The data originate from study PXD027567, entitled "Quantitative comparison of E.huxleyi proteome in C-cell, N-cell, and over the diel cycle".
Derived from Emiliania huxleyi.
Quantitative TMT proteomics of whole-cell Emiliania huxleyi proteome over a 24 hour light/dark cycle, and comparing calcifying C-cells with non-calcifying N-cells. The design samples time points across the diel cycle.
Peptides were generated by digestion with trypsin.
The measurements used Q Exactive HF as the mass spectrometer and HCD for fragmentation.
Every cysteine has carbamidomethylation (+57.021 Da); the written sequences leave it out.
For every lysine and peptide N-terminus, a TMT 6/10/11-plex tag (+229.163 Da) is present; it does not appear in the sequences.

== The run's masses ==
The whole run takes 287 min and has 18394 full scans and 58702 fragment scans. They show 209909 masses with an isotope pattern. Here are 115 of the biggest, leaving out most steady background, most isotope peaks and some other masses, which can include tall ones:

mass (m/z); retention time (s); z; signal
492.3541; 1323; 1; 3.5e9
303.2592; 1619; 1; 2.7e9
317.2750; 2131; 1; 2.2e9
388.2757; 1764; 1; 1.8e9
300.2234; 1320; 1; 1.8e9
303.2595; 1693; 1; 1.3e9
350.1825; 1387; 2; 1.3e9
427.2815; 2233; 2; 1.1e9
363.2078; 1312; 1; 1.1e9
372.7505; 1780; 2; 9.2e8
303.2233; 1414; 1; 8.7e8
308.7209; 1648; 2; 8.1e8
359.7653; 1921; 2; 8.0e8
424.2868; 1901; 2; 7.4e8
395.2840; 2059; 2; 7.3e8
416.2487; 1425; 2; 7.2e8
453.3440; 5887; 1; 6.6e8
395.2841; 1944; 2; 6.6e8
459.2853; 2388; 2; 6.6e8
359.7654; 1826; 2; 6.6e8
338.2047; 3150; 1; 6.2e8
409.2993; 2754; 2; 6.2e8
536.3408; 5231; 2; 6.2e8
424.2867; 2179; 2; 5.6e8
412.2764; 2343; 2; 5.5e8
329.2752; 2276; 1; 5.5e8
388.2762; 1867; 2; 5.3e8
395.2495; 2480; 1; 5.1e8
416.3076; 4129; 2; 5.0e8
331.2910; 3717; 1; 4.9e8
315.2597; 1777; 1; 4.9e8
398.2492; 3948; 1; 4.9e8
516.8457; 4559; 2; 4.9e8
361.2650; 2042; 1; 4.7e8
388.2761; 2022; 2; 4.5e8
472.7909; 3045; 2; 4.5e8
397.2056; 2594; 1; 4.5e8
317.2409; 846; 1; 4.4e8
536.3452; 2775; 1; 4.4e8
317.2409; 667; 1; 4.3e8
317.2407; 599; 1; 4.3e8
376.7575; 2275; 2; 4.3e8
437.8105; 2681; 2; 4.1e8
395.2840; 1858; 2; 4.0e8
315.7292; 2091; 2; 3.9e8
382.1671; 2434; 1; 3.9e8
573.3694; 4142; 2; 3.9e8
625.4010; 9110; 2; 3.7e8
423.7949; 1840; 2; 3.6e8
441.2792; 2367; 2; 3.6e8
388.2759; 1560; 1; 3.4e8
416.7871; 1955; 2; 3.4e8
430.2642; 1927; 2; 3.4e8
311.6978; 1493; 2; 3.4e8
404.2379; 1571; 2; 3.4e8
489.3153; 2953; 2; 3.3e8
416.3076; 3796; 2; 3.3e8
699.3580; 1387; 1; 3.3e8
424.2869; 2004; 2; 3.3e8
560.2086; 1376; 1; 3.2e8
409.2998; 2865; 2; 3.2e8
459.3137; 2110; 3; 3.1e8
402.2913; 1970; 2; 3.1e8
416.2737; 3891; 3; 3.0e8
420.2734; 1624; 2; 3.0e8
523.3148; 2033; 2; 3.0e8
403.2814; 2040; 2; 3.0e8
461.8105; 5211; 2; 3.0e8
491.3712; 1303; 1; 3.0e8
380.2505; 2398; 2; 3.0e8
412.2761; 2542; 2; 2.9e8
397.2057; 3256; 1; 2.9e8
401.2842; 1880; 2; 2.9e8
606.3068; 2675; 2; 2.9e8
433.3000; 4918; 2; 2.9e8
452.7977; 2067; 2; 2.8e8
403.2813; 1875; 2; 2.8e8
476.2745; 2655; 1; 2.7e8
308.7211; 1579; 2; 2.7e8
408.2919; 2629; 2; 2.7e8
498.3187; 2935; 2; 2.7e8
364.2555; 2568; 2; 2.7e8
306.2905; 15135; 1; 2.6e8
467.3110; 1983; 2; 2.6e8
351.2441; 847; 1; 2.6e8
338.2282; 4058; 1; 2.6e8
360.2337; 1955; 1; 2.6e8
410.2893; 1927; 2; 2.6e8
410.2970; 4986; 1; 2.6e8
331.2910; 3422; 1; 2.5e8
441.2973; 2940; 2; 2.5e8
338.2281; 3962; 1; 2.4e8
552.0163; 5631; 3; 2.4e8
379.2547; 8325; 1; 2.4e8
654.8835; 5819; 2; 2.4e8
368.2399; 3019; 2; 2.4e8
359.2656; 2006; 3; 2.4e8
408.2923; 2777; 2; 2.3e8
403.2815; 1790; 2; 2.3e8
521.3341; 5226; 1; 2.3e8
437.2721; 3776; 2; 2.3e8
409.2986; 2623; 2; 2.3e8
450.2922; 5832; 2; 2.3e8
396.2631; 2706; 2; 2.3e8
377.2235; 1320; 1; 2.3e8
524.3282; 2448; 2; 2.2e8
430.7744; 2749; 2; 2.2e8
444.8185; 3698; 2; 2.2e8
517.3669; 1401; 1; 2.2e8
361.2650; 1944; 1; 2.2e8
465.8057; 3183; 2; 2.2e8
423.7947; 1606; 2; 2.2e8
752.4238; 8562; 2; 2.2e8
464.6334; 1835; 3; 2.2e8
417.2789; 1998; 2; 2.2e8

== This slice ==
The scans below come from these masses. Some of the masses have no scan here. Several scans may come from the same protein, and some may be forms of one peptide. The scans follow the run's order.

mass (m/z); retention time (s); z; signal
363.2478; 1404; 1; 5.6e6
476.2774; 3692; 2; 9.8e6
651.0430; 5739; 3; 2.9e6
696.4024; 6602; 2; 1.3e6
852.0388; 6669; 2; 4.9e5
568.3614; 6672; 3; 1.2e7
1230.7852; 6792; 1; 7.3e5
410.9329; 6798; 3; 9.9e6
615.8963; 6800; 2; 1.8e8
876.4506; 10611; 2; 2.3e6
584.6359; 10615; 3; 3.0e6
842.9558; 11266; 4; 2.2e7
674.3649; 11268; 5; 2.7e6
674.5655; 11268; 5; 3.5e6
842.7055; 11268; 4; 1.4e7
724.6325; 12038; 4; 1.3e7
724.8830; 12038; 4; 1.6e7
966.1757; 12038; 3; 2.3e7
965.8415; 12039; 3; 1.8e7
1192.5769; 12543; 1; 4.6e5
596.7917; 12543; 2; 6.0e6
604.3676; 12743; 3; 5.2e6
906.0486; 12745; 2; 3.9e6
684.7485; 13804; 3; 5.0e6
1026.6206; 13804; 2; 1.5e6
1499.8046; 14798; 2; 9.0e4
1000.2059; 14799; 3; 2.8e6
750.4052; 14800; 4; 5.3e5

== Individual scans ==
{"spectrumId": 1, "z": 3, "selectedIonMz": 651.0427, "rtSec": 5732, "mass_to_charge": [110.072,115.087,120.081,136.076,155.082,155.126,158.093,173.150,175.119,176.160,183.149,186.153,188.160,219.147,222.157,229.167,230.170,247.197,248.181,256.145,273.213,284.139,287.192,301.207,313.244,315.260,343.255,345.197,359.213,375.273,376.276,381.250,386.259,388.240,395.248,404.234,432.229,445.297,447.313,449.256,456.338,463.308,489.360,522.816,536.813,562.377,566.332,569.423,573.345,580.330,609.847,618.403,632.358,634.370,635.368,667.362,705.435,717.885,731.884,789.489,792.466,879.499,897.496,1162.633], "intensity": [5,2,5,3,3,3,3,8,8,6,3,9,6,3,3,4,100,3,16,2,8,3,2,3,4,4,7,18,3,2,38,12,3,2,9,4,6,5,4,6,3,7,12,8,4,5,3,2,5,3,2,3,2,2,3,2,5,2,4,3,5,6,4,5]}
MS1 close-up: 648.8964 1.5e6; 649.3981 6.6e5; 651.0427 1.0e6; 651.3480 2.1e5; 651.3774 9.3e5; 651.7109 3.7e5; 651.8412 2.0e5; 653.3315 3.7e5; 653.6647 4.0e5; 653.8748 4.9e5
ID: DSKPWSSSEIK, probability 0.99
Peaks accounted for: [(230.170, "cleaved tag"), (345.197, "b1"), (376.276, "y1"), (395.248, "b3++"), (404.234, "a2"), (432.229, "b2"), (489.360, "y2"), (536.813, "b5++"), (580.330, "b6++"), (618.403, "y3"), (667.362, "b8++"), (705.435, "y4"), (731.884, "b9++"), (789.489, "b3"), (792.466, "y5"), (879.499, "y6"), (1162.633, "y8")]

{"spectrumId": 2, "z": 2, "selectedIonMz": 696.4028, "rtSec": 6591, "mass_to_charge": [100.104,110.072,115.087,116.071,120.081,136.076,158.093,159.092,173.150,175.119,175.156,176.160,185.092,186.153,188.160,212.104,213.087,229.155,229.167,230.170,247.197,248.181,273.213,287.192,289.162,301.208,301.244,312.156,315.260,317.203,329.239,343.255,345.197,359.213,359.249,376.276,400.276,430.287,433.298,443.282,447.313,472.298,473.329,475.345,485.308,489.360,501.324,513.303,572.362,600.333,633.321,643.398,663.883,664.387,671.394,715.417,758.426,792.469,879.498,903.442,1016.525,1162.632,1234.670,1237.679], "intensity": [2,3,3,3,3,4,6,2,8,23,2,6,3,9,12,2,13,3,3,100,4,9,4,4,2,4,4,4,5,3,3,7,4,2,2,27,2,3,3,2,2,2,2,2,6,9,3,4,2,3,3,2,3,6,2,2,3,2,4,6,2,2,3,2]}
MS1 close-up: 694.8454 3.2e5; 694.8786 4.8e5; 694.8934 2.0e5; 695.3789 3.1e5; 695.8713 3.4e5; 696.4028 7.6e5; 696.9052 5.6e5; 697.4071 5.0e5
Against scan 1, this peptide measures about 559.32 Da lighter. Recurring here: scan 1's y1, y2, y5 and y6.
ID: PWSSSEIK, probability 0.95
Peaks accounted for: [(159.092, "W immonium"), (230.170, "cleaved tag"), (359.249, "y1-NH3"), (376.276, "y1"), (485.308, "a2"), (489.360, "y2"), (513.303, "b2"), (600.333, "b3"), (792.469, "y5"), (879.498, "y6"), (903.442, "b6"), (1016.525, "b7")]

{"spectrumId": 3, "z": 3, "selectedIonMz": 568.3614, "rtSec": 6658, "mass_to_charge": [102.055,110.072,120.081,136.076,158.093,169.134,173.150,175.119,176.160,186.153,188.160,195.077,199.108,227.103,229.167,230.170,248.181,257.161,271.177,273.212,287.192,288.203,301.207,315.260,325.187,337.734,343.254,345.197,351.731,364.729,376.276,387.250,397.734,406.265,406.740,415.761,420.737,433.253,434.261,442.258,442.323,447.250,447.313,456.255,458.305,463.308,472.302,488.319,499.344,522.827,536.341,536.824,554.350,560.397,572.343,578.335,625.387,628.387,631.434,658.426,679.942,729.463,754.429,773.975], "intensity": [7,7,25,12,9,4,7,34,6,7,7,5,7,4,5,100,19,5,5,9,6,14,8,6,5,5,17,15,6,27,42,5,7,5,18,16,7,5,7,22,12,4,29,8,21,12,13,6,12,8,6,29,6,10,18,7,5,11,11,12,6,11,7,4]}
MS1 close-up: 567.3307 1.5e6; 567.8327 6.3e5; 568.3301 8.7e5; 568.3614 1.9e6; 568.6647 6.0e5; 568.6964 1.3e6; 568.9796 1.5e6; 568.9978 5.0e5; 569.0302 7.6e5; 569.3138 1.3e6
ID: DKAGLEALAK, probability 0.99
Peaks accounted for: [(102.055, "E immonium"), (230.170, "cleaved tag"), (345.197, "b1"), (351.731, "b2++"), (376.276, "y1"), (387.250, "b3++"), (415.761, "b4++"), (447.313, "y2"), (472.302, "b5++"), (536.824, "b6++"), (560.397, "y3"), (572.343, "b7++"), (631.434, "y4"), (679.942, "y9++")]
Likely interfering peptide: APVGAEFPEDSK (3+), giving y2 463.308, b4 554.350, y3 578.335, b5 625.387, b6 754.429

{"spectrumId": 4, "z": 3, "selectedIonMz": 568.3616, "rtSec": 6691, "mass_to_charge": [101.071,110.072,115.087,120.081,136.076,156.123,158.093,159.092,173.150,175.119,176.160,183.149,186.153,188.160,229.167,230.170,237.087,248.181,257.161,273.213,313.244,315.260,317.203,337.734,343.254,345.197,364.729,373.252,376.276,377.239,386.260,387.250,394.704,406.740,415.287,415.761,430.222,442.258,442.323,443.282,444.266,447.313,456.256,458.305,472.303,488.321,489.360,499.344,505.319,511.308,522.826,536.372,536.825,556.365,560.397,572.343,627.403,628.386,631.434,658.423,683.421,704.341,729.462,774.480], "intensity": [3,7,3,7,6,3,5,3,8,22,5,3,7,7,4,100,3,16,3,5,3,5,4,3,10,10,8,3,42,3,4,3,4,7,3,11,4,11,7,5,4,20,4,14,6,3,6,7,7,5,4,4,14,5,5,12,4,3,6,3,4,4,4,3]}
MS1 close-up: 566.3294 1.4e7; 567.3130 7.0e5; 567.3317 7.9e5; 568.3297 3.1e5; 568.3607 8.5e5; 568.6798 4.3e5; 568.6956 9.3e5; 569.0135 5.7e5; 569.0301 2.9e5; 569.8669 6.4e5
The same precursor as scan 3. Shared peaks include scan 3's b4++, b5++, b6++, b7++, y1, y2, y3 and y4.
ID: DKAGLEALAK, probability 0.99
Peaks accounted for: [(230.170, "cleaved tag"), (317.203, "a1"), (345.197, "b1"), (376.276, "y1"), (387.250, "b3++"), (415.761, "b4++"), (447.313, "y2"), (472.303, "b5++"), (536.825, "b6++"), (560.397, "y3"), (572.343, "b7++"), (631.434, "y4")]

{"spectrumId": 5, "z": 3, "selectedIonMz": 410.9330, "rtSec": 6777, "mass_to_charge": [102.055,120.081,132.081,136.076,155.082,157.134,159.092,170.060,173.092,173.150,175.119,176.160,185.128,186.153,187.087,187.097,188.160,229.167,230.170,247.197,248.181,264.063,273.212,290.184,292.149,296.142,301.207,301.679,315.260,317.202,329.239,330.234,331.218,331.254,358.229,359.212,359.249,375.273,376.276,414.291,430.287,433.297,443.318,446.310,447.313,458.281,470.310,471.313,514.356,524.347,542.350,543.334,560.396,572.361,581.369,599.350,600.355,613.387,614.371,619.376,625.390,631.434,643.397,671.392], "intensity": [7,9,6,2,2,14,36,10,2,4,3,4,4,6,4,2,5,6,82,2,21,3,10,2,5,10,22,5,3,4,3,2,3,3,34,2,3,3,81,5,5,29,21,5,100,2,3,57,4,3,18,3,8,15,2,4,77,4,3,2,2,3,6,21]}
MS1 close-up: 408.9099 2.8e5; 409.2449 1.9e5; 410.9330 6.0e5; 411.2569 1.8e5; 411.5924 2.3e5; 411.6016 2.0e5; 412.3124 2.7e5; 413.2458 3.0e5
Against scan 3, this peptide measures about 472.29 Da lighter. Recurring here: that scan's y1, y2, y3 and y4.
ID: AGLEALAK, probability 0.99
Peaks accounted for: [(102.055, "E immonium"), (157.134, "internal AL-CO"), (185.128, "internal AL"), (230.170, "cleaved tag"), (273.212, "a1"), (301.207, "b1"), (330.234, "a2"), (358.229, "b2"), (359.249, "y1-NH3"), (376.276, "y1"), (430.287, "y2-NH3"), (443.318, "a3"), (447.313, "y2"), (471.313, "b3"), (560.396, "y3"), (572.361, "a4"), (600.355, "b4"), (631.434, "y4"), (643.397, "a5"), (671.392, "b5")]

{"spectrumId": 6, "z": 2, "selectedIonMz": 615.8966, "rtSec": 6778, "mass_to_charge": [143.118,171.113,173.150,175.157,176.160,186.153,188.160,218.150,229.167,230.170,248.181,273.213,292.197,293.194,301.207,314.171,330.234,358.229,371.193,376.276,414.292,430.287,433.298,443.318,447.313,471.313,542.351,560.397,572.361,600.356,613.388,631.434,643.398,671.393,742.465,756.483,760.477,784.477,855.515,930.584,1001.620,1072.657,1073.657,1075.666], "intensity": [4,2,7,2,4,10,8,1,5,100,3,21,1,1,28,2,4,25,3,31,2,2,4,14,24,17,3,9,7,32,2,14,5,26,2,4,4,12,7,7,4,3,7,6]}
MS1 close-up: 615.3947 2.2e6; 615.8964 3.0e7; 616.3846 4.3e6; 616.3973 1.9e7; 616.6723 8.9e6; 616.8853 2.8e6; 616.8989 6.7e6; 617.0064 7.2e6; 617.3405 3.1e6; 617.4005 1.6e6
Same neutral mass as scan 5, in a different charge state and at about the same time. The peaks in common include that scan's b2, b3, b4, b5, y1, y2, y3 and y4.
ID: AGLEALAK, probability 0.99
Peaks accounted for: [(143.118, "internal GL-CO"), (171.113, "internal GL"), (230.170, "cleaved tag"), (273.213, "a1"), (301.207, "b1"), (314.171, "internal LEA"), (330.234, "a2"), (358.229, "b2"), (371.193, "internal GLEA"), (376.276, "y1"), (430.287, "y2-NH3"), (443.318, "a3"), (447.313, "y2"), (471.313, "b3"), (560.397, "y3"), (572.361, "a4"), (600.356, "b4"), (631.434, "y4"), (643.398, "a5"), (671.393, "b5"), (742.465, "y5-H2O"), (756.483, "a6"), (760.477, "y5"), (784.477, "b6"), (855.515, "b7"), (930.584, "y7")]

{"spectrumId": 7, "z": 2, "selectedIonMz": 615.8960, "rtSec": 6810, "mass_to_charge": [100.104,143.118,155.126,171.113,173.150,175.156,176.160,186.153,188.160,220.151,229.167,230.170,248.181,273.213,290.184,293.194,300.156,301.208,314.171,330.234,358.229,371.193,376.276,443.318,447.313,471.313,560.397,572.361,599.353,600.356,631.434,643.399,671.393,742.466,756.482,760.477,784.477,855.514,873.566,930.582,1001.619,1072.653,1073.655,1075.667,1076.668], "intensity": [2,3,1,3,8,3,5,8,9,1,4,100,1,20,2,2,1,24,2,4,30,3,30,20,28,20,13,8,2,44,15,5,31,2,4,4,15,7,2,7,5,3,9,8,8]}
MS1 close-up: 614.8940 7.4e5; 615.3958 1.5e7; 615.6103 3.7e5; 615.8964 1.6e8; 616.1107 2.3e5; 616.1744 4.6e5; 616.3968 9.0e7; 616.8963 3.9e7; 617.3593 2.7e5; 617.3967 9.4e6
The same neutral mass as scan 5, at another charge. Recurring here: that scan's b2, b3, b4, b5, y1, y2, y3 and y4.
ID: AGLEALAK, probability 0.99
Peaks accounted for: [(143.118, "internal GL-CO"), (171.113, "internal GL"), (230.170, "cleaved tag"), (273.213, "a1"), (300.156, "internal GLE"), (301.208, "b1"), (314.171, "internal LEA"), (330.234, "a2"), (358.229, "b2"), (371.193, "internal GLEA"), (376.276, "y1"), (443.318, "a3"), (447.313, "y2"), (471.313, "b3"), (560.397, "y3"), (572.361, "a4"), (600.356, "b4"), (631.434, "y4"), (643.399, "a5"), (671.393, "b5"), (742.466, "y5-H2O"), (756.482, "a6"), (760.477, "y5"), (784.477, "b6"), (855.514, "b7"), (873.566, "y6"), (930.582, "y7")]

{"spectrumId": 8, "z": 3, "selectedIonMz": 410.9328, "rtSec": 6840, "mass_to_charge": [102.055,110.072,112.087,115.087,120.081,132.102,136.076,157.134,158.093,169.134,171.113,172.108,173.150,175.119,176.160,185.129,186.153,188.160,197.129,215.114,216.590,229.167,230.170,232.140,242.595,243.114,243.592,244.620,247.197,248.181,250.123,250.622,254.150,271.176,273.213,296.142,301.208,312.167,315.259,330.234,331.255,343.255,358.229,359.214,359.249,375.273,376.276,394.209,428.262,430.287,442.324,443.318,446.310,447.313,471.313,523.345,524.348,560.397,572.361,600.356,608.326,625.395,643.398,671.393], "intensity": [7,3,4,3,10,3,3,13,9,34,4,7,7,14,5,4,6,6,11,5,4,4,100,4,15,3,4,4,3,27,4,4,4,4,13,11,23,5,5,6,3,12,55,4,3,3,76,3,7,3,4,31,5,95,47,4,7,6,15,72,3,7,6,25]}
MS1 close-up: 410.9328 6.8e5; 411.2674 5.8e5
Same precursor as scan 5. Shared peaks include scan 5's b1, b2, b3, b4, b5, y1, y2 and y3.
ID: AGLEALAK, probability 0.99
Peaks accounted for: [(102.055, "E immonium"), (157.134, "internal AL-CO"), (171.113, "internal GL"), (185.129, "internal AL"), (230.170, "cleaved tag"), (273.213, "a1"), (301.208, "b1"), (330.234, "a2"), (358.229, "b2"), (359.249, "y1-NH3"), (376.276, "y1"), (430.287, "y2-NH3"), (443.318, "a3"), (447.313, "y2"), (471.313, "b3"), (560.397, "y3"), (572.361, "a4"), (600.356, "b4"), (643.398, "a5"), (671.393, "b5")]

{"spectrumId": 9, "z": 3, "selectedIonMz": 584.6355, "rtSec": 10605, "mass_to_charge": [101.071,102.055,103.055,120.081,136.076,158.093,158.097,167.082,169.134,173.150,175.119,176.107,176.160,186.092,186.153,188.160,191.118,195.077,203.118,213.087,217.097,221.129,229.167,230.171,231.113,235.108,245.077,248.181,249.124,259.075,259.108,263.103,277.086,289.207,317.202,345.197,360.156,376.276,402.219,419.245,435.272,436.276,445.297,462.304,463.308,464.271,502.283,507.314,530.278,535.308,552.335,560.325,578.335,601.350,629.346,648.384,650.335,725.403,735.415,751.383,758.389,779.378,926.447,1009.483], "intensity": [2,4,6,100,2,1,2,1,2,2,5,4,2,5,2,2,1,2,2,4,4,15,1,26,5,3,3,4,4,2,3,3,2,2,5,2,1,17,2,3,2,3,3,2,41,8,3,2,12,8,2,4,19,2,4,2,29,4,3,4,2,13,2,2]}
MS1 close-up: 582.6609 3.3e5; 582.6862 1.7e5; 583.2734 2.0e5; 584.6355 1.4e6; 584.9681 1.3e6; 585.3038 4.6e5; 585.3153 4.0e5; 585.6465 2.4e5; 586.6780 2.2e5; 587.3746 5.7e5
ID: SFADEFTFDSK, probability 0.99
Peaks accounted for: [(102.055, "E immonium"), (120.081, "F immonium"), (221.129, "internal FT-CO"), (230.171, "cleaved tag"), (231.113, "internal FT-H2O"), (235.108, "internal FD-CO"), (245.077, "internal DE"), (249.124, "internal FT"), (263.103, "internal FD"), (289.207, "a1"), (317.202, "b1"), (376.276, "y1"), (436.276, "a2"), (445.297, "y2-H2O"), (463.308, "y2"), (464.271, "b2"), (507.314, "a3"), (535.308, "b3"), (560.325, "y3-H2O"), (578.335, "y3"), (650.335, "b4"), (725.403, "y4"), (751.383, "a5"), (779.378, "b5"), (926.447, "b6"), (1009.483, "b7-H2O")]

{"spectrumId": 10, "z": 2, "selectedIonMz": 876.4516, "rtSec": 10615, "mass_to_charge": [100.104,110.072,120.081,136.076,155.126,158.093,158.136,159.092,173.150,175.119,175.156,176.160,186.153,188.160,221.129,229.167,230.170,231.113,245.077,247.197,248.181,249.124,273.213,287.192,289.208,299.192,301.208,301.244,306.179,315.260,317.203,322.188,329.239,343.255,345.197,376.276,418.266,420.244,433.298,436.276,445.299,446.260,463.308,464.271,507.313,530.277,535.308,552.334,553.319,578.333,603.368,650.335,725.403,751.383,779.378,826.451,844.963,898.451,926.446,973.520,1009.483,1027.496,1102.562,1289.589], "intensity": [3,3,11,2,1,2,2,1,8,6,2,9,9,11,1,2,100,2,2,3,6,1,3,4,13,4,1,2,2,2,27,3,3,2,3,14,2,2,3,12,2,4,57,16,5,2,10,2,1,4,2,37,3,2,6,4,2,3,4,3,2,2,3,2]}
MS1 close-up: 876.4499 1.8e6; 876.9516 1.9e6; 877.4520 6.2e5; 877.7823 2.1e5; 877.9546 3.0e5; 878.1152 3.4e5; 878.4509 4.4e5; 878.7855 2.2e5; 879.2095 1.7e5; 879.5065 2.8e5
The same neutral mass as scan 9, in a different charge state and at about the same time. The peaks in common include that scan's b3, b4, b5, b6, y1, y2, y3 and y4.
ID: SFADEFTFDSK, probability 0.99
Peaks accounted for: [(120.081, "F immonium"), (221.129, "internal FT-CO"), (230.170, "cleaved tag"), (231.113, "internal FT-H2O"), (245.077, "internal DE"), (249.124, "internal FT"), (289.208, "a1"), (317.203, "b1"), (376.276, "y1"), (436.276, "a2"), (445.299, "y2-H2O"), (446.260, "b2-H2O"), (463.308, "y2"), (464.271, "b2"), (507.313, "a3"), (535.308, "b3"), (578.333, "y3"), (650.335, "b4"), (725.403, "y4"), (751.383, "a5"), (779.378, "b5"), (826.451, "y5"), (898.451, "a6"), (926.446, "b6"), (973.520, "y6"), (1009.483, "b7-H2O"), (1027.496, "b7"), (1102.562, "y7"), (1289.589, "b9")]

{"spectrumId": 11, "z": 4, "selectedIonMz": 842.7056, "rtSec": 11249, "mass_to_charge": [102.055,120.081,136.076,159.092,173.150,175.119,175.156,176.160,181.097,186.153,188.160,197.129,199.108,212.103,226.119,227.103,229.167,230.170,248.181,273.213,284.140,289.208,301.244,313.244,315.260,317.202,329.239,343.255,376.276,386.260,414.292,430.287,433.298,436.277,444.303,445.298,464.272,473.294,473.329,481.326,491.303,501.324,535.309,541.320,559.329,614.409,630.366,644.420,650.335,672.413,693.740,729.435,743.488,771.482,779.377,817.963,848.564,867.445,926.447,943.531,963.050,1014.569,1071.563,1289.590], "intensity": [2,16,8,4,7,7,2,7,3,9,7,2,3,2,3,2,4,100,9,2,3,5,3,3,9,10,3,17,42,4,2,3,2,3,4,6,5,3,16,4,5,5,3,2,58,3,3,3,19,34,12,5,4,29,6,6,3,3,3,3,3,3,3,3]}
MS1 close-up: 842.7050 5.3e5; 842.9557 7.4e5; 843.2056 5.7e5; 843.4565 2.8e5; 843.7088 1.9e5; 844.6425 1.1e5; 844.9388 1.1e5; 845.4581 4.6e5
Relative to scan 10, this peptide measures about 1615.90 Da heavier. Recurring here: that scan's b1, b2, b3, b4, b5, b6, b9 and y1.
ID: SFADEFTFDSKPWSSSEIKDK, probability 0.99
Peaks accounted for: [(102.055, "E immonium"), (120.081, "F immonium"), (159.092, "W immonium"), (230.170, "cleaved tag"), (289.208, "a1"), (317.202, "b1"), (376.276, "y1"), (436.277, "a2"), (464.272, "b2"), (473.294, "y2-H2O"), (481.326, "y4++"), (491.303, "y2"), (535.309, "b3"), (650.335, "b4"), (693.740, "y12+++"), (779.377, "b5"), (817.963, "y10++"), (848.564, "y3"), (867.445, "b11++"), (926.447, "b6"), (1289.590, "b9")]

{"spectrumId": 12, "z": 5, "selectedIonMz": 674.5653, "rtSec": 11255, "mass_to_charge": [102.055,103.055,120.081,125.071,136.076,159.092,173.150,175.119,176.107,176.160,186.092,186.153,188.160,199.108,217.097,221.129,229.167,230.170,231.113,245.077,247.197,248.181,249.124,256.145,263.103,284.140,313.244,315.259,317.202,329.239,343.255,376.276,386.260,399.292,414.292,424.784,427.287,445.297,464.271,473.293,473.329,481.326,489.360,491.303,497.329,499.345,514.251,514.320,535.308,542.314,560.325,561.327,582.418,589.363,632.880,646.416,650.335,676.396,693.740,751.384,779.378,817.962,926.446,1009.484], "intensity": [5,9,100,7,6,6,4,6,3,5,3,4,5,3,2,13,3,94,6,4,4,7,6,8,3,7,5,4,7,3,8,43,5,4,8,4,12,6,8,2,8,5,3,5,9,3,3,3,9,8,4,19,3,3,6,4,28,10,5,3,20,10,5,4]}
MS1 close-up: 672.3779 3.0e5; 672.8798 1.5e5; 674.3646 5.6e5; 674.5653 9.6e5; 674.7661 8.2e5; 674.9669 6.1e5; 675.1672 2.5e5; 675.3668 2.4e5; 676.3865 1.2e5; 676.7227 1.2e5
ID: SFADEFTFDSKPWSSSEIKDK selected as M+1, probability 0.99
Peaks accounted for: [(102.055, "E immonium"), (120.081, "F immonium"), (159.092, "W immonium"), (221.129, "internal FT-CO"), (230.170, "cleaved tag"), (231.113, "internal FT-H2O"), (245.077, "internal DE"), (249.124, "internal FT"), (256.145, "internal PW-CO"), (263.103, "internal FD"), (284.140, "internal PW"), (317.202, "b1"), (376.276, "y1"), (424.784, "y3++"), (427.287, "internal SK-H2O"), (445.297, "internal SK"), (464.271, "b2"), (473.293, "y2-H2O"), (481.326, "y4++"), (491.303, "y2"), (535.308, "b3"), (542.314, "internal DSK-H2O"), (560.325, "internal DSK"), (561.327, "internal DSK iso1"), (589.363, "y6++"), (632.880, "y7++"), (650.335, "b4"), (676.396, "y8++"), (693.740, "y12+++"), (751.384, "a5"), (779.378, "b5"), (817.962, "y10++"), (926.446, "b6"), (1009.484, "b7-H2O")]

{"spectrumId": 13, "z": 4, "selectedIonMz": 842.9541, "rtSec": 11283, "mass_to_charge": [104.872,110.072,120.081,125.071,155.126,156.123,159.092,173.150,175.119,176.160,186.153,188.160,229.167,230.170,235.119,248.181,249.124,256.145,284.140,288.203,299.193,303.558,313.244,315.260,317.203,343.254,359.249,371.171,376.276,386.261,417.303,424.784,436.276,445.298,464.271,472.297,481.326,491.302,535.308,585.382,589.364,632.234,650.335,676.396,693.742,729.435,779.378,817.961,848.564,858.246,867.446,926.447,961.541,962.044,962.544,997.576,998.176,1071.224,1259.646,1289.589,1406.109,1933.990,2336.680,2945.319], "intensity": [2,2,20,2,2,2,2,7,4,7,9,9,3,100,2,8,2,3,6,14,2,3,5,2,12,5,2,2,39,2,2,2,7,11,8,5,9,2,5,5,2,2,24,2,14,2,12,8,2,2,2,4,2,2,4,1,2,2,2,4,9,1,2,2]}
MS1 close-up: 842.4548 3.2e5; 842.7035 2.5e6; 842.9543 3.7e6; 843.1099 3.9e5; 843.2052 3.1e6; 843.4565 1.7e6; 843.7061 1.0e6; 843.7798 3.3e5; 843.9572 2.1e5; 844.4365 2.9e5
ID: SFADEFTFDSKPWSSSEIKDK selected as M+1, probability 0.99
Peaks accounted for: [(120.081, "F immonium"), (159.092, "W immonium"), (230.170, "cleaved tag"), (249.124, "internal FT"), (256.145, "internal PW-CO"), (284.140, "internal PW"), (317.203, "b1"), (359.249, "y1-NH3"), (371.171, "internal PWS"), (376.276, "y1"), (417.303, "internal SK-CO"), (424.784, "y3++"), (436.276, "a2"), (445.298, "internal SK"), (464.271, "b2"), (481.326, "y4++"), (491.302, "y2"), (535.308, "b3"), (589.364, "y6++"), (650.335, "b4"), (676.396, "y8++"), (693.742, "y12+++"), (779.378, "b5"), (817.961, "y10++"), (848.564, "y3"), (867.446, "b11++"), (926.447, "b6"), (998.176, "b20+++"), (1289.589, "b9")]

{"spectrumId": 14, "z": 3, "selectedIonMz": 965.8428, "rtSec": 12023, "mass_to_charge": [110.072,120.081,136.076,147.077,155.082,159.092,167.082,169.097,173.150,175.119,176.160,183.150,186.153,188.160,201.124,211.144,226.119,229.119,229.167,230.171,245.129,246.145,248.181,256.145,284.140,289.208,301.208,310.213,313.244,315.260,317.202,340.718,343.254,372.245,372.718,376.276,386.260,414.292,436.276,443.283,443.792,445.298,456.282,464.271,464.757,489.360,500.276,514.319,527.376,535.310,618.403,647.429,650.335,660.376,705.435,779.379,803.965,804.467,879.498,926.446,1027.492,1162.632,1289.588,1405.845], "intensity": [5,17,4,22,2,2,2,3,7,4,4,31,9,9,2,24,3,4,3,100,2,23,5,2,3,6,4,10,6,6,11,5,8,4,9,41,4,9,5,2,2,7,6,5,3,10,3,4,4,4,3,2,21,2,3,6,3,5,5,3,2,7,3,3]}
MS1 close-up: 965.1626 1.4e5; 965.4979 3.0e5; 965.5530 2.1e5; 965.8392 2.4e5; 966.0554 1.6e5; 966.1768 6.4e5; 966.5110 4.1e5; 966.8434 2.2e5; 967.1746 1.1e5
Against scan 11, this peptide measures about 472.29 Da lighter. Recurring here: that scan's b1, b2, b3, b4, b5, b6, b9 and y1.
ID: SFADEFTFDSKPWSSSEIK, probability 0.99
Peaks accounted for: [(120.081, "F immonium"), (159.092, "W immonium"), (230.171, "cleaved tag"), (289.208, "a1"), (317.202, "b1"), (376.276, "y1"), (436.276, "a2"), (464.271, "b2"), (489.360, "y2"), (535.310, "b3"), (618.403, "y3"), (650.335, "b4"), (705.435, "y4"), (779.379, "b5"), (803.965, "y10++"), (804.467, "y10++ iso1"), (879.498, "y6"), (926.446, "b6"), (1027.492, "b7"), (1162.632, "y8"), (1289.588, "b9")]

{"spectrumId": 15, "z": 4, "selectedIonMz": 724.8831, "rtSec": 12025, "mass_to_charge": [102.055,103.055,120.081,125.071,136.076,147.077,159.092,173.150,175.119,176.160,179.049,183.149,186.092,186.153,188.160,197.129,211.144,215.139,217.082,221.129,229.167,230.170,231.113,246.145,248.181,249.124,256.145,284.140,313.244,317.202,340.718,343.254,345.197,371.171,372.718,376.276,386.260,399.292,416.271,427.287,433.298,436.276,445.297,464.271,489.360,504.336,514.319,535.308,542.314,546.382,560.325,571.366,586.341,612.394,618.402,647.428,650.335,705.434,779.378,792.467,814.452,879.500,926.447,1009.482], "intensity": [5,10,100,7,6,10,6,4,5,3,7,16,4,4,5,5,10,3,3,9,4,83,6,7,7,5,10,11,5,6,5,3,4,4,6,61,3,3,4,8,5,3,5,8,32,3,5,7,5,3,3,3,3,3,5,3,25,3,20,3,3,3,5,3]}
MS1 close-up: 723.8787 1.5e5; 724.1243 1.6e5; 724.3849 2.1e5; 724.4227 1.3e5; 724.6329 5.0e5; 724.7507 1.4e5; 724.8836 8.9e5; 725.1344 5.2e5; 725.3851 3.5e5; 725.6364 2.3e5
ID: SFADEFTFDSKPWSSSEIK selected as M+1, probability 0.99
Peaks accounted for: [(102.055, "E immonium"), (120.081, "F immonium"), (159.092, "W immonium"), (217.082, "internal SE"), (221.129, "internal FT-CO"), (230.170, "cleaved tag"), (231.113, "internal FT-H2O"), (249.124, "internal FT"), (256.145, "internal PW-CO"), (284.140, "internal PW"), (317.202, "b1"), (371.171, "internal PWS"), (376.276, "y1"), (427.287, "internal SK-H2O"), (436.276, "a2"), (445.297, "internal SK"), (464.271, "b2"), (489.360, "y2"), (535.308, "b3"), (542.314, "internal DSK-H2O"), (560.325, "internal DSK"), (618.402, "y3"), (650.335, "b4"), (705.434, "y4"), (779.378, "b5"), (792.467, "y5"), (879.500, "y6"), (926.447, "b6"), (1009.482, "b7-H2O")]

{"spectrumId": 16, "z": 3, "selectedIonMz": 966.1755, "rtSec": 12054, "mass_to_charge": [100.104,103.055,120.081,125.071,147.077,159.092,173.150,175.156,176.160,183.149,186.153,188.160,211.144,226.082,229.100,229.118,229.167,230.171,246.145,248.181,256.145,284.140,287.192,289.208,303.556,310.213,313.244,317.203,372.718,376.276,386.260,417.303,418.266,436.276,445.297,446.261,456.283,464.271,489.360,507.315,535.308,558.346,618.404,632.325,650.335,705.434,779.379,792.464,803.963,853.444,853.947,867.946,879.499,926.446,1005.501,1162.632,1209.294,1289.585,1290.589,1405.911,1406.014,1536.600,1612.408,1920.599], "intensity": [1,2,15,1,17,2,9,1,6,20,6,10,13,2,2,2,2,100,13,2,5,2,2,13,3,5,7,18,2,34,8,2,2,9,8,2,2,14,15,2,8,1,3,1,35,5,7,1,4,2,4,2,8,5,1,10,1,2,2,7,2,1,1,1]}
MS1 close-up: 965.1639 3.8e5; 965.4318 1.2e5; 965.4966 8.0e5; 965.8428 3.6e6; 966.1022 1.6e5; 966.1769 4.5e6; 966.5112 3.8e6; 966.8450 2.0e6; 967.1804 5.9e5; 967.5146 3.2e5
ID: SFADEFTFDSKPWSSSEIK selected as M+1, probability 0.99
Peaks accounted for: [(120.081, "F immonium"), (159.092, "W immonium"), (230.171, "cleaved tag"), (256.145, "internal PW-CO"), (284.140, "internal PW"), (289.208, "a1"), (317.203, "b1"), (376.276, "y1"), (417.303, "internal SK-CO"), (436.276, "a2"), (445.297, "internal SK"), (446.261, "b2-H2O"), (464.271, "b2"), (489.360, "y2"), (507.315, "a3"), (535.308, "b3"), (618.404, "y3"), (632.325, "b4-H2O"), (650.335, "b4"), (705.434, "y4"), (779.379, "b5"), (792.464, "y5"), (803.963, "y10++"), (879.499, "y6"), (926.446, "b6"), (1162.632, "y8"), (1289.585, "b9"), (1290.589, "b9 iso1")]

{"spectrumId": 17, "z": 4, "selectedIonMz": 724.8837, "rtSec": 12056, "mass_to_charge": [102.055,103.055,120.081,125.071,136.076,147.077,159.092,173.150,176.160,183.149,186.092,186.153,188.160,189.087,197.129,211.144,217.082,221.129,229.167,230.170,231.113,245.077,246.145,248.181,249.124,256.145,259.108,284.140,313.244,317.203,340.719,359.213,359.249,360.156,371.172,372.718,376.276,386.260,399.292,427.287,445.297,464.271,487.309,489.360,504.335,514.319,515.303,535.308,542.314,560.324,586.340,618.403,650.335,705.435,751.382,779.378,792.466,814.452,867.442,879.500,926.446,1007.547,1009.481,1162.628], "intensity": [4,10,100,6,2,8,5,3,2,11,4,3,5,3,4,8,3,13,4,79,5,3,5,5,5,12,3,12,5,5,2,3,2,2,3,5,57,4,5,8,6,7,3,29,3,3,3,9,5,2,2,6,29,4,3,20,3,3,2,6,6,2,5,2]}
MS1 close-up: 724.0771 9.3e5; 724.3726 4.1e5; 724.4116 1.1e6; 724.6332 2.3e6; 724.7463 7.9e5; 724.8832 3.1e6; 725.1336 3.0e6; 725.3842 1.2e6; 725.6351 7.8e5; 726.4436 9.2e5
ID: SFADEFTFDSKPWSSSEIK selected as M+1, probability 0.99
Peaks accounted for: [(102.055, "E immonium"), (120.081, "F immonium"), (159.092, "W immonium"), (189.087, "internal SE-CO"), (217.082, "internal SE"), (221.129, "internal FT-CO"), (230.170, "cleaved tag"), (231.113, "internal FT-H2O"), (245.077, "internal DE"), (249.124, "internal FT"), (256.145, "internal PW-CO"), (284.140, "internal PW"), (317.203, "b1"), (359.249, "y1-NH3"), (371.172, "internal PWS"), (376.276, "y1"), (427.287, "internal SK-H2O"), (445.297, "internal SK"), (464.271, "b2"), (489.360, "y2"), (535.308, "b3"), (542.314, "internal DSK-H2O"), (560.324, "internal DSK"), (618.403, "y3"), (650.335, "b4"), (705.435, "y4"), (751.382, "a5"), (779.378, "b5"), (792.466, "y5"), (867.442, "b11++"), (879.500, "y6"), (926.446, "b6"), (1009.481, "b7-H2O"), (1162.628, "y8")]

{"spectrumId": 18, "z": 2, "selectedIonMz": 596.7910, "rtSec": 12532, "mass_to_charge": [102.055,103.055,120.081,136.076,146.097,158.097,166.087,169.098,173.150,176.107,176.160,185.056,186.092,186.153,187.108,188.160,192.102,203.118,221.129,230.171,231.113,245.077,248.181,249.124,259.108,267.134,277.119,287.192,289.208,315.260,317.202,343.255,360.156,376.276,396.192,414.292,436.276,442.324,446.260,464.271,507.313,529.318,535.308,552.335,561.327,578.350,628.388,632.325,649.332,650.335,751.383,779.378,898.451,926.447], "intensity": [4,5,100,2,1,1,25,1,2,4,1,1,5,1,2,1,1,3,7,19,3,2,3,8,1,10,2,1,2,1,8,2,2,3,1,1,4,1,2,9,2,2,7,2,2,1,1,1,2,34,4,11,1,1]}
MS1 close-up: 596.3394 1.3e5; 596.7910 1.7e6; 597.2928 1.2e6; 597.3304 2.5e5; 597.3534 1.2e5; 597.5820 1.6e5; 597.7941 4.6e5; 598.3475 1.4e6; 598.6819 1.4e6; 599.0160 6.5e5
Compared with scan 9, this peptide measures about 559.32 Da lighter. The peaks in common include that scan's b1, b2, b3, b4, b5 and b6. Shifted by that mass: that scan's y4 to 166.087 (y1 here).
ID: SFADEFTF, probability 0.99
Peaks accounted for: [(102.055, "E immonium"), (120.081, "F immonium"), (166.087, "y1"), (230.171, "cleaved tag"), (245.077, "internal DE"), (249.124, "y2-H2O"), (259.108, "internal EF-H2O"), (267.134, "y2"), (277.119, "internal EF"), (289.208, "a1"), (317.202, "b1"), (396.192, "y3-H2O"), (436.276, "a2"), (446.260, "b2-H2O"), (464.271, "b2"), (507.313, "a3"), (535.308, "b3"), (632.325, "b4-H2O"), (650.335, "b4"), (751.383, "a5"), (779.378, "b5"), (898.451, "a6"), (926.447, "b6")]

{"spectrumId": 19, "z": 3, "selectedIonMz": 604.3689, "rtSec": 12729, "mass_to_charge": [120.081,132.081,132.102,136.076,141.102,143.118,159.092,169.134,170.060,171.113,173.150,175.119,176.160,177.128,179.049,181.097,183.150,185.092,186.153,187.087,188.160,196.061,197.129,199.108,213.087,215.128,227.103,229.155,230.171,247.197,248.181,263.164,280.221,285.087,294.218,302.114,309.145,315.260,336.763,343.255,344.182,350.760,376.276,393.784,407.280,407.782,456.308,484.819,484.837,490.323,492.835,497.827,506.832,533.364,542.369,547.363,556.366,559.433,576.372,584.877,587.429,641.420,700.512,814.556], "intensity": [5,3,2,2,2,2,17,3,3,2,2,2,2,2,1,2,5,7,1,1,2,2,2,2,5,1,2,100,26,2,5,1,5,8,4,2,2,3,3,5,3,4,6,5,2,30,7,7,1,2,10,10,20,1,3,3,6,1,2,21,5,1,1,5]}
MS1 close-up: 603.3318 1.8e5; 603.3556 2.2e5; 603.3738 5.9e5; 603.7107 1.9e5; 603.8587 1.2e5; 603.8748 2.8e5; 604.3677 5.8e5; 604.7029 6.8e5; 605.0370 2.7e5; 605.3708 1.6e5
ID: KLNPTVGLWDPL, probability 0.99
Peaks accounted for: [(132.102, "y1"), (143.118, "internal GL-CO"), (159.092, "W immonium"), (171.113, "internal GL"), (181.097, "internal PT-H2O"), (185.092, "internal DP-CO"), (199.108, "internal PT"), (213.087, "internal DP"), (229.155, "y2"), (230.171, "cleaved tag"), (294.218, "b1++"), (302.114, "internal WD"), (344.182, "y3"), (350.760, "b2++"), (407.782, "b3++"), (456.308, "b4++"), (497.827, "b5-H2O++"), (506.832, "b5++"), (547.363, "b6-H2O++"), (556.366, "b6++"), (559.433, "a1"), (584.877, "b7++"), (587.429, "b1"), (641.420, "b8++"), (700.512, "b2"), (814.556, "b3")]

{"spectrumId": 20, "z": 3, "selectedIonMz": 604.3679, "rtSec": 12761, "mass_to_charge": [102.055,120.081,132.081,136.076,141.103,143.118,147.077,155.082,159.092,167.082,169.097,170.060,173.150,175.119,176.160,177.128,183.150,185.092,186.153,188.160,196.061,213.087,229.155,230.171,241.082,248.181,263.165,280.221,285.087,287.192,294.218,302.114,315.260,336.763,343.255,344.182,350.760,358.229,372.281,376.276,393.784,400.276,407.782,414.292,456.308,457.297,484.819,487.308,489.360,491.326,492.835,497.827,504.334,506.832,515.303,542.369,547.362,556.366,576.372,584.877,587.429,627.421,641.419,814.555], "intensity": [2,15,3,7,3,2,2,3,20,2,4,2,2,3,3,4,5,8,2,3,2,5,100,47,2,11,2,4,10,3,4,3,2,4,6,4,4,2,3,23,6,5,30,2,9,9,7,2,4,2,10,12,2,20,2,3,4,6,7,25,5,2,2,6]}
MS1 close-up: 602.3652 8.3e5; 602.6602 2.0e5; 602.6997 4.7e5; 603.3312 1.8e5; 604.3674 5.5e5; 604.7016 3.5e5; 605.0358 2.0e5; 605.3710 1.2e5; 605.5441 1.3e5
Same precursor as scan 19. Recurring here: that scan's b3++, b4++, b5++, b6++, b7++, b8++, y2 and y3.
ID: KLNPTVGLWDPL, probability 0.99
Peaks accounted for: [(159.092, "W immonium"), (185.092, "internal DP-CO"), (213.087, "internal DP"), (229.155, "y2"), (230.171, "cleaved tag"), (294.218, "b1++"), (302.114, "internal WD"), (344.182, "y3"), (350.760, "b2++"), (407.782, "b3++"), (456.308, "b4++"), (497.827, "b5-H2O++"), (506.832, "b5++"), (547.362, "b6-H2O++"), (556.366, "b6++"), (584.877, "b7++"), (587.429, "b1"), (641.419, "b8++"), (814.555, "b3")]

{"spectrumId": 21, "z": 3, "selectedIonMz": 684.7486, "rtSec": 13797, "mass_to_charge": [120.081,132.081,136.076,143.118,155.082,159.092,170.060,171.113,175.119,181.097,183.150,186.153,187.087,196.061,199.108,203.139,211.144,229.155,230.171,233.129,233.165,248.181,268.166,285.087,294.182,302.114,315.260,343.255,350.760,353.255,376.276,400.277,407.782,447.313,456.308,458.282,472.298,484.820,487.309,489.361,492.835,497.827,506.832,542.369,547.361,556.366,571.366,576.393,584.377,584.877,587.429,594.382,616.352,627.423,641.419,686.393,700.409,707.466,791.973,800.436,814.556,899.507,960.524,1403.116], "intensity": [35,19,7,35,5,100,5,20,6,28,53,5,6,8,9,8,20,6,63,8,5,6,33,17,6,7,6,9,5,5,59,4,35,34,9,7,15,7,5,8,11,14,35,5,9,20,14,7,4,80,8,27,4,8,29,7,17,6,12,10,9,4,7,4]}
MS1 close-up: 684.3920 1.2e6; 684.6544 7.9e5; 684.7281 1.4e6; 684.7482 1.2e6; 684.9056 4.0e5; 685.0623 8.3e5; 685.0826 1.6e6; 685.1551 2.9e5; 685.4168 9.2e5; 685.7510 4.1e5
Compared with scan 19, this peptide measures about 241.14 Da heavier. Shared peaks include that scan's b2++, b3, b3++, b4++, b5++, b6++, b7++ and b8++.
ID: KLNPTVGLWDPLGIA, probability 0.99
Peaks accounted for: [(159.092, "W immonium"), (203.139, "y2"), (230.171, "cleaved tag"), (268.166, "internal PLG"), (350.760, "b2++"), (407.782, "b3++"), (456.308, "b4++"), (497.827, "b5-H2O++"), (506.832, "b5++"), (547.361, "b6-H2O++"), (556.366, "b6++"), (584.877, "b7++"), (587.429, "b1"), (641.419, "b8++"), (791.973, "b10++"), (814.556, "b3")]

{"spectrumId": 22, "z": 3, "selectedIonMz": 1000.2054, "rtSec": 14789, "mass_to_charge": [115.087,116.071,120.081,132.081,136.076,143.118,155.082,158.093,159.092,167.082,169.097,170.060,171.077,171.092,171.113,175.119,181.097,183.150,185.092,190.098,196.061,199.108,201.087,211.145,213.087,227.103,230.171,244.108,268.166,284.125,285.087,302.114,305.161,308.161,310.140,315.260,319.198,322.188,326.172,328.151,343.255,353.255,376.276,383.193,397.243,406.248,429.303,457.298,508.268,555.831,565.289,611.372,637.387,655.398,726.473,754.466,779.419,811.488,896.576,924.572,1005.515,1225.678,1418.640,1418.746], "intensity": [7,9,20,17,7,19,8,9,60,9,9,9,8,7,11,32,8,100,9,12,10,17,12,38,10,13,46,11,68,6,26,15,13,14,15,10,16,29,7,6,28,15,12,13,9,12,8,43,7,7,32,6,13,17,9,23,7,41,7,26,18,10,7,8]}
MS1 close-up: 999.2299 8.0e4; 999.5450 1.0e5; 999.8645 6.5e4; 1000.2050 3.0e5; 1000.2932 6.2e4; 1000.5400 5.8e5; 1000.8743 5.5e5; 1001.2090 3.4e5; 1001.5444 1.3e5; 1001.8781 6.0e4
ID: LNPTVGLWDPLGIAETSPETIGWFR, probability 0.99
Peaks accounted for: [(120.081, "F immonium"), (158.093, "y1-NH3"), (159.092, "W immonium"), (175.119, "y1"), (230.171, "cleaved tag"), (268.166, "internal PLG"), (305.161, "y2-NH3"), (310.140, "internal PET-H2O"), (315.260, "a1"), (322.188, "y2"), (326.172, "internal DPL"), (328.151, "internal PET"), (343.255, "b1"), (383.193, "internal DPLG"), (429.303, "a2"), (457.298, "b2"), (508.268, "y3"), (565.289, "y4"), (637.387, "b4-H2O"), (655.398, "b4"), (726.473, "a5"), (754.466, "b5"), (779.419, "y6"), (811.488, "b6"), (896.576, "a7"), (924.572, "b7"), (1005.515, "y8"), (1225.678, "b9")]

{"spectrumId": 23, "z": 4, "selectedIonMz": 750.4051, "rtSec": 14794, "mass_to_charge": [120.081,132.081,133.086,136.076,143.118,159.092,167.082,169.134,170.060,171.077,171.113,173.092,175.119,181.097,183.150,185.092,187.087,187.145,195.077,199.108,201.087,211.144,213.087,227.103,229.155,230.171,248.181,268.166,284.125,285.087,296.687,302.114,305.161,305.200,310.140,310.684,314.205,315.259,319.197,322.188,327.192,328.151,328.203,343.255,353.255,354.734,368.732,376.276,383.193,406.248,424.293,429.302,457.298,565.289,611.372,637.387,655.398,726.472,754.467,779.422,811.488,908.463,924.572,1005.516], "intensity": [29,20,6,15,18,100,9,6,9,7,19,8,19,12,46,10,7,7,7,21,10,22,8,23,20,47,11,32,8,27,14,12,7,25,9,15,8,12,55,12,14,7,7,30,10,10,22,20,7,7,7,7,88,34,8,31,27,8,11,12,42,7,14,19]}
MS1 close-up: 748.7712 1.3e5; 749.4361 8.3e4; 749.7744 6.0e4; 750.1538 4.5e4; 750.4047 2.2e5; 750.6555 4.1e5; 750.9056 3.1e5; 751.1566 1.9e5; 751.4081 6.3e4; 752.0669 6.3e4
The same neutral mass as scan 22, at another charge and at about the same time. Shared peaks include that scan's b5, b6, b7, y1, y2, y4, y6 and y8.
ID: LNPTVGLWDPLGIAETSPETIGWFR, probability 0.99
Peaks accounted for: [(120.081, "F immonium"), (143.118, "internal GL-CO"), (159.092, "W immonium"), (167.082, "internal SP-H2O"), (171.113, "internal GL"), (173.092, "internal AE-CO"), (175.119, "y1"), (181.097, "internal PT-H2O"), (183.150, "internal PL-CO"), (185.092, "internal SP"), (199.108, "internal PT"), (201.087, "internal AE"), (211.144, "internal PL"), (213.087, "internal DP"), (227.103, "internal PE"), (230.171, "cleaved tag"), (268.166, "internal PLG"), (302.114, "internal WD"), (305.161, "y2-NH3"), (310.140, "internal PET-H2O"), (315.259, "a1"), (322.188, "y2"), (328.151, "internal PET"), (343.255, "b1"), (383.193, "internal DPLG"), (429.302, "a2"), (457.298, "b2"), (565.289, "y4"), (637.387, "b4-H2O"), (655.398, "b4"), (726.472, "a5"), (754.467, "b5"), (779.422, "y6"), (811.488, "b6"), (908.463, "y7"), (924.572, "b7"), (1005.516, "y8")]

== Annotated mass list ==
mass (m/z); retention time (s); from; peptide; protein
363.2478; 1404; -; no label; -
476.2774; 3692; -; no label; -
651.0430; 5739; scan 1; DSKPWSSSEIK; Light harvesting protein (R1CGG7)
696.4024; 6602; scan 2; PWSSSEIK; Light harvesting protein (R1CGG7)
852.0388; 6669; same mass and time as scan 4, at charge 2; DKAGLEALAK; Light harvesting protein (R1CGG7)
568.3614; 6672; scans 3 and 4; DKAGLEALAK; Light harvesting protein (R1CGG7)
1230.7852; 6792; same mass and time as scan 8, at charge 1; AGLEALAK; Light harvesting protein (R1CGG7)
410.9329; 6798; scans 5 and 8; AGLEALAK; Light harvesting protein (R1CGG7)
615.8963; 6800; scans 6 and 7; AGLEALAK; Light harvesting protein (R1CGG7)
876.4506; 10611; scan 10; SFADEFTFDSK; Light harvesting protein (R1CGG7)
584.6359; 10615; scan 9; SFADEFTFDSK; Light harvesting protein (R1CGG7)
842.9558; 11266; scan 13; SFADEFTFDSKPWSSSEIKDK selected as M+1; Light harvesting protein (R1CGG7)
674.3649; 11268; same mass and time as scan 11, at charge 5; SFADEFTFDSKPWSSSEIKDK; Light harvesting protein (R1CGG7)
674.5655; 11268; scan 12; SFADEFTFDSKPWSSSEIKDK selected as M+1; Light harvesting protein (R1CGG7)
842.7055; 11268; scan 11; SFADEFTFDSKPWSSSEIKDK; Light harvesting protein (R1CGG7)
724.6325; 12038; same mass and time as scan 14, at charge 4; SFADEFTFDSKPWSSSEIK; Light harvesting protein (R1CGG7)
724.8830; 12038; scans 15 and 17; SFADEFTFDSKPWSSSEIK selected as M+1; Light harvesting protein (R1CGG7)
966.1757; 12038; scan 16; SFADEFTFDSKPWSSSEIK selected as M+1; Light harvesting protein (R1CGG7)
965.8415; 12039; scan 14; SFADEFTFDSKPWSSSEIK; Light harvesting protein (R1CGG7)
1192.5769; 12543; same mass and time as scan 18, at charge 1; SFADEFTF; Light harvesting protein (R1CGG7)
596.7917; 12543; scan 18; SFADEFTF; Light harvesting protein (R1CGG7)
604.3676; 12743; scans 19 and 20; KLNPTVGLWDPL; Light harvesting protein (R1CGG7)
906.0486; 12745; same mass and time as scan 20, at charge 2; KLNPTVGLWDPL; Light harvesting protein (R1CGG7)
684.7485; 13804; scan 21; KLNPTVGLWDPLGIA; Light harvesting protein (R1CGG7)
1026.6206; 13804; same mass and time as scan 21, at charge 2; KLNPTVGLWDPLGIA; Light harvesting protein (R1CGG7)
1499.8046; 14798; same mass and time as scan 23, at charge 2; LNPTVGLWDPLGIAETSPETIGWFR; Light harvesting protein (R1CGG7)
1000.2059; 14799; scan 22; LNPTVGLWDPLGIAETSPETIGWFR; Light harvesting protein (R1CGG7)
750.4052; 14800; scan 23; LNPTVGLWDPLGIAETSPETIGWFR; Light harvesting protein (R1CGG7)

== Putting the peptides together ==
- Scans 1, 2, 3, 4, 5, 6, 7, 8, 9, 10, 11, 12, 13, 14, 15, 16, 17, 18, 19, 20, 21, 22 and 23: 11 peptides of Light harvesting protein (Lhcf21_1, R1CGG7). These scans cover residues 2-56 of its 260 residues.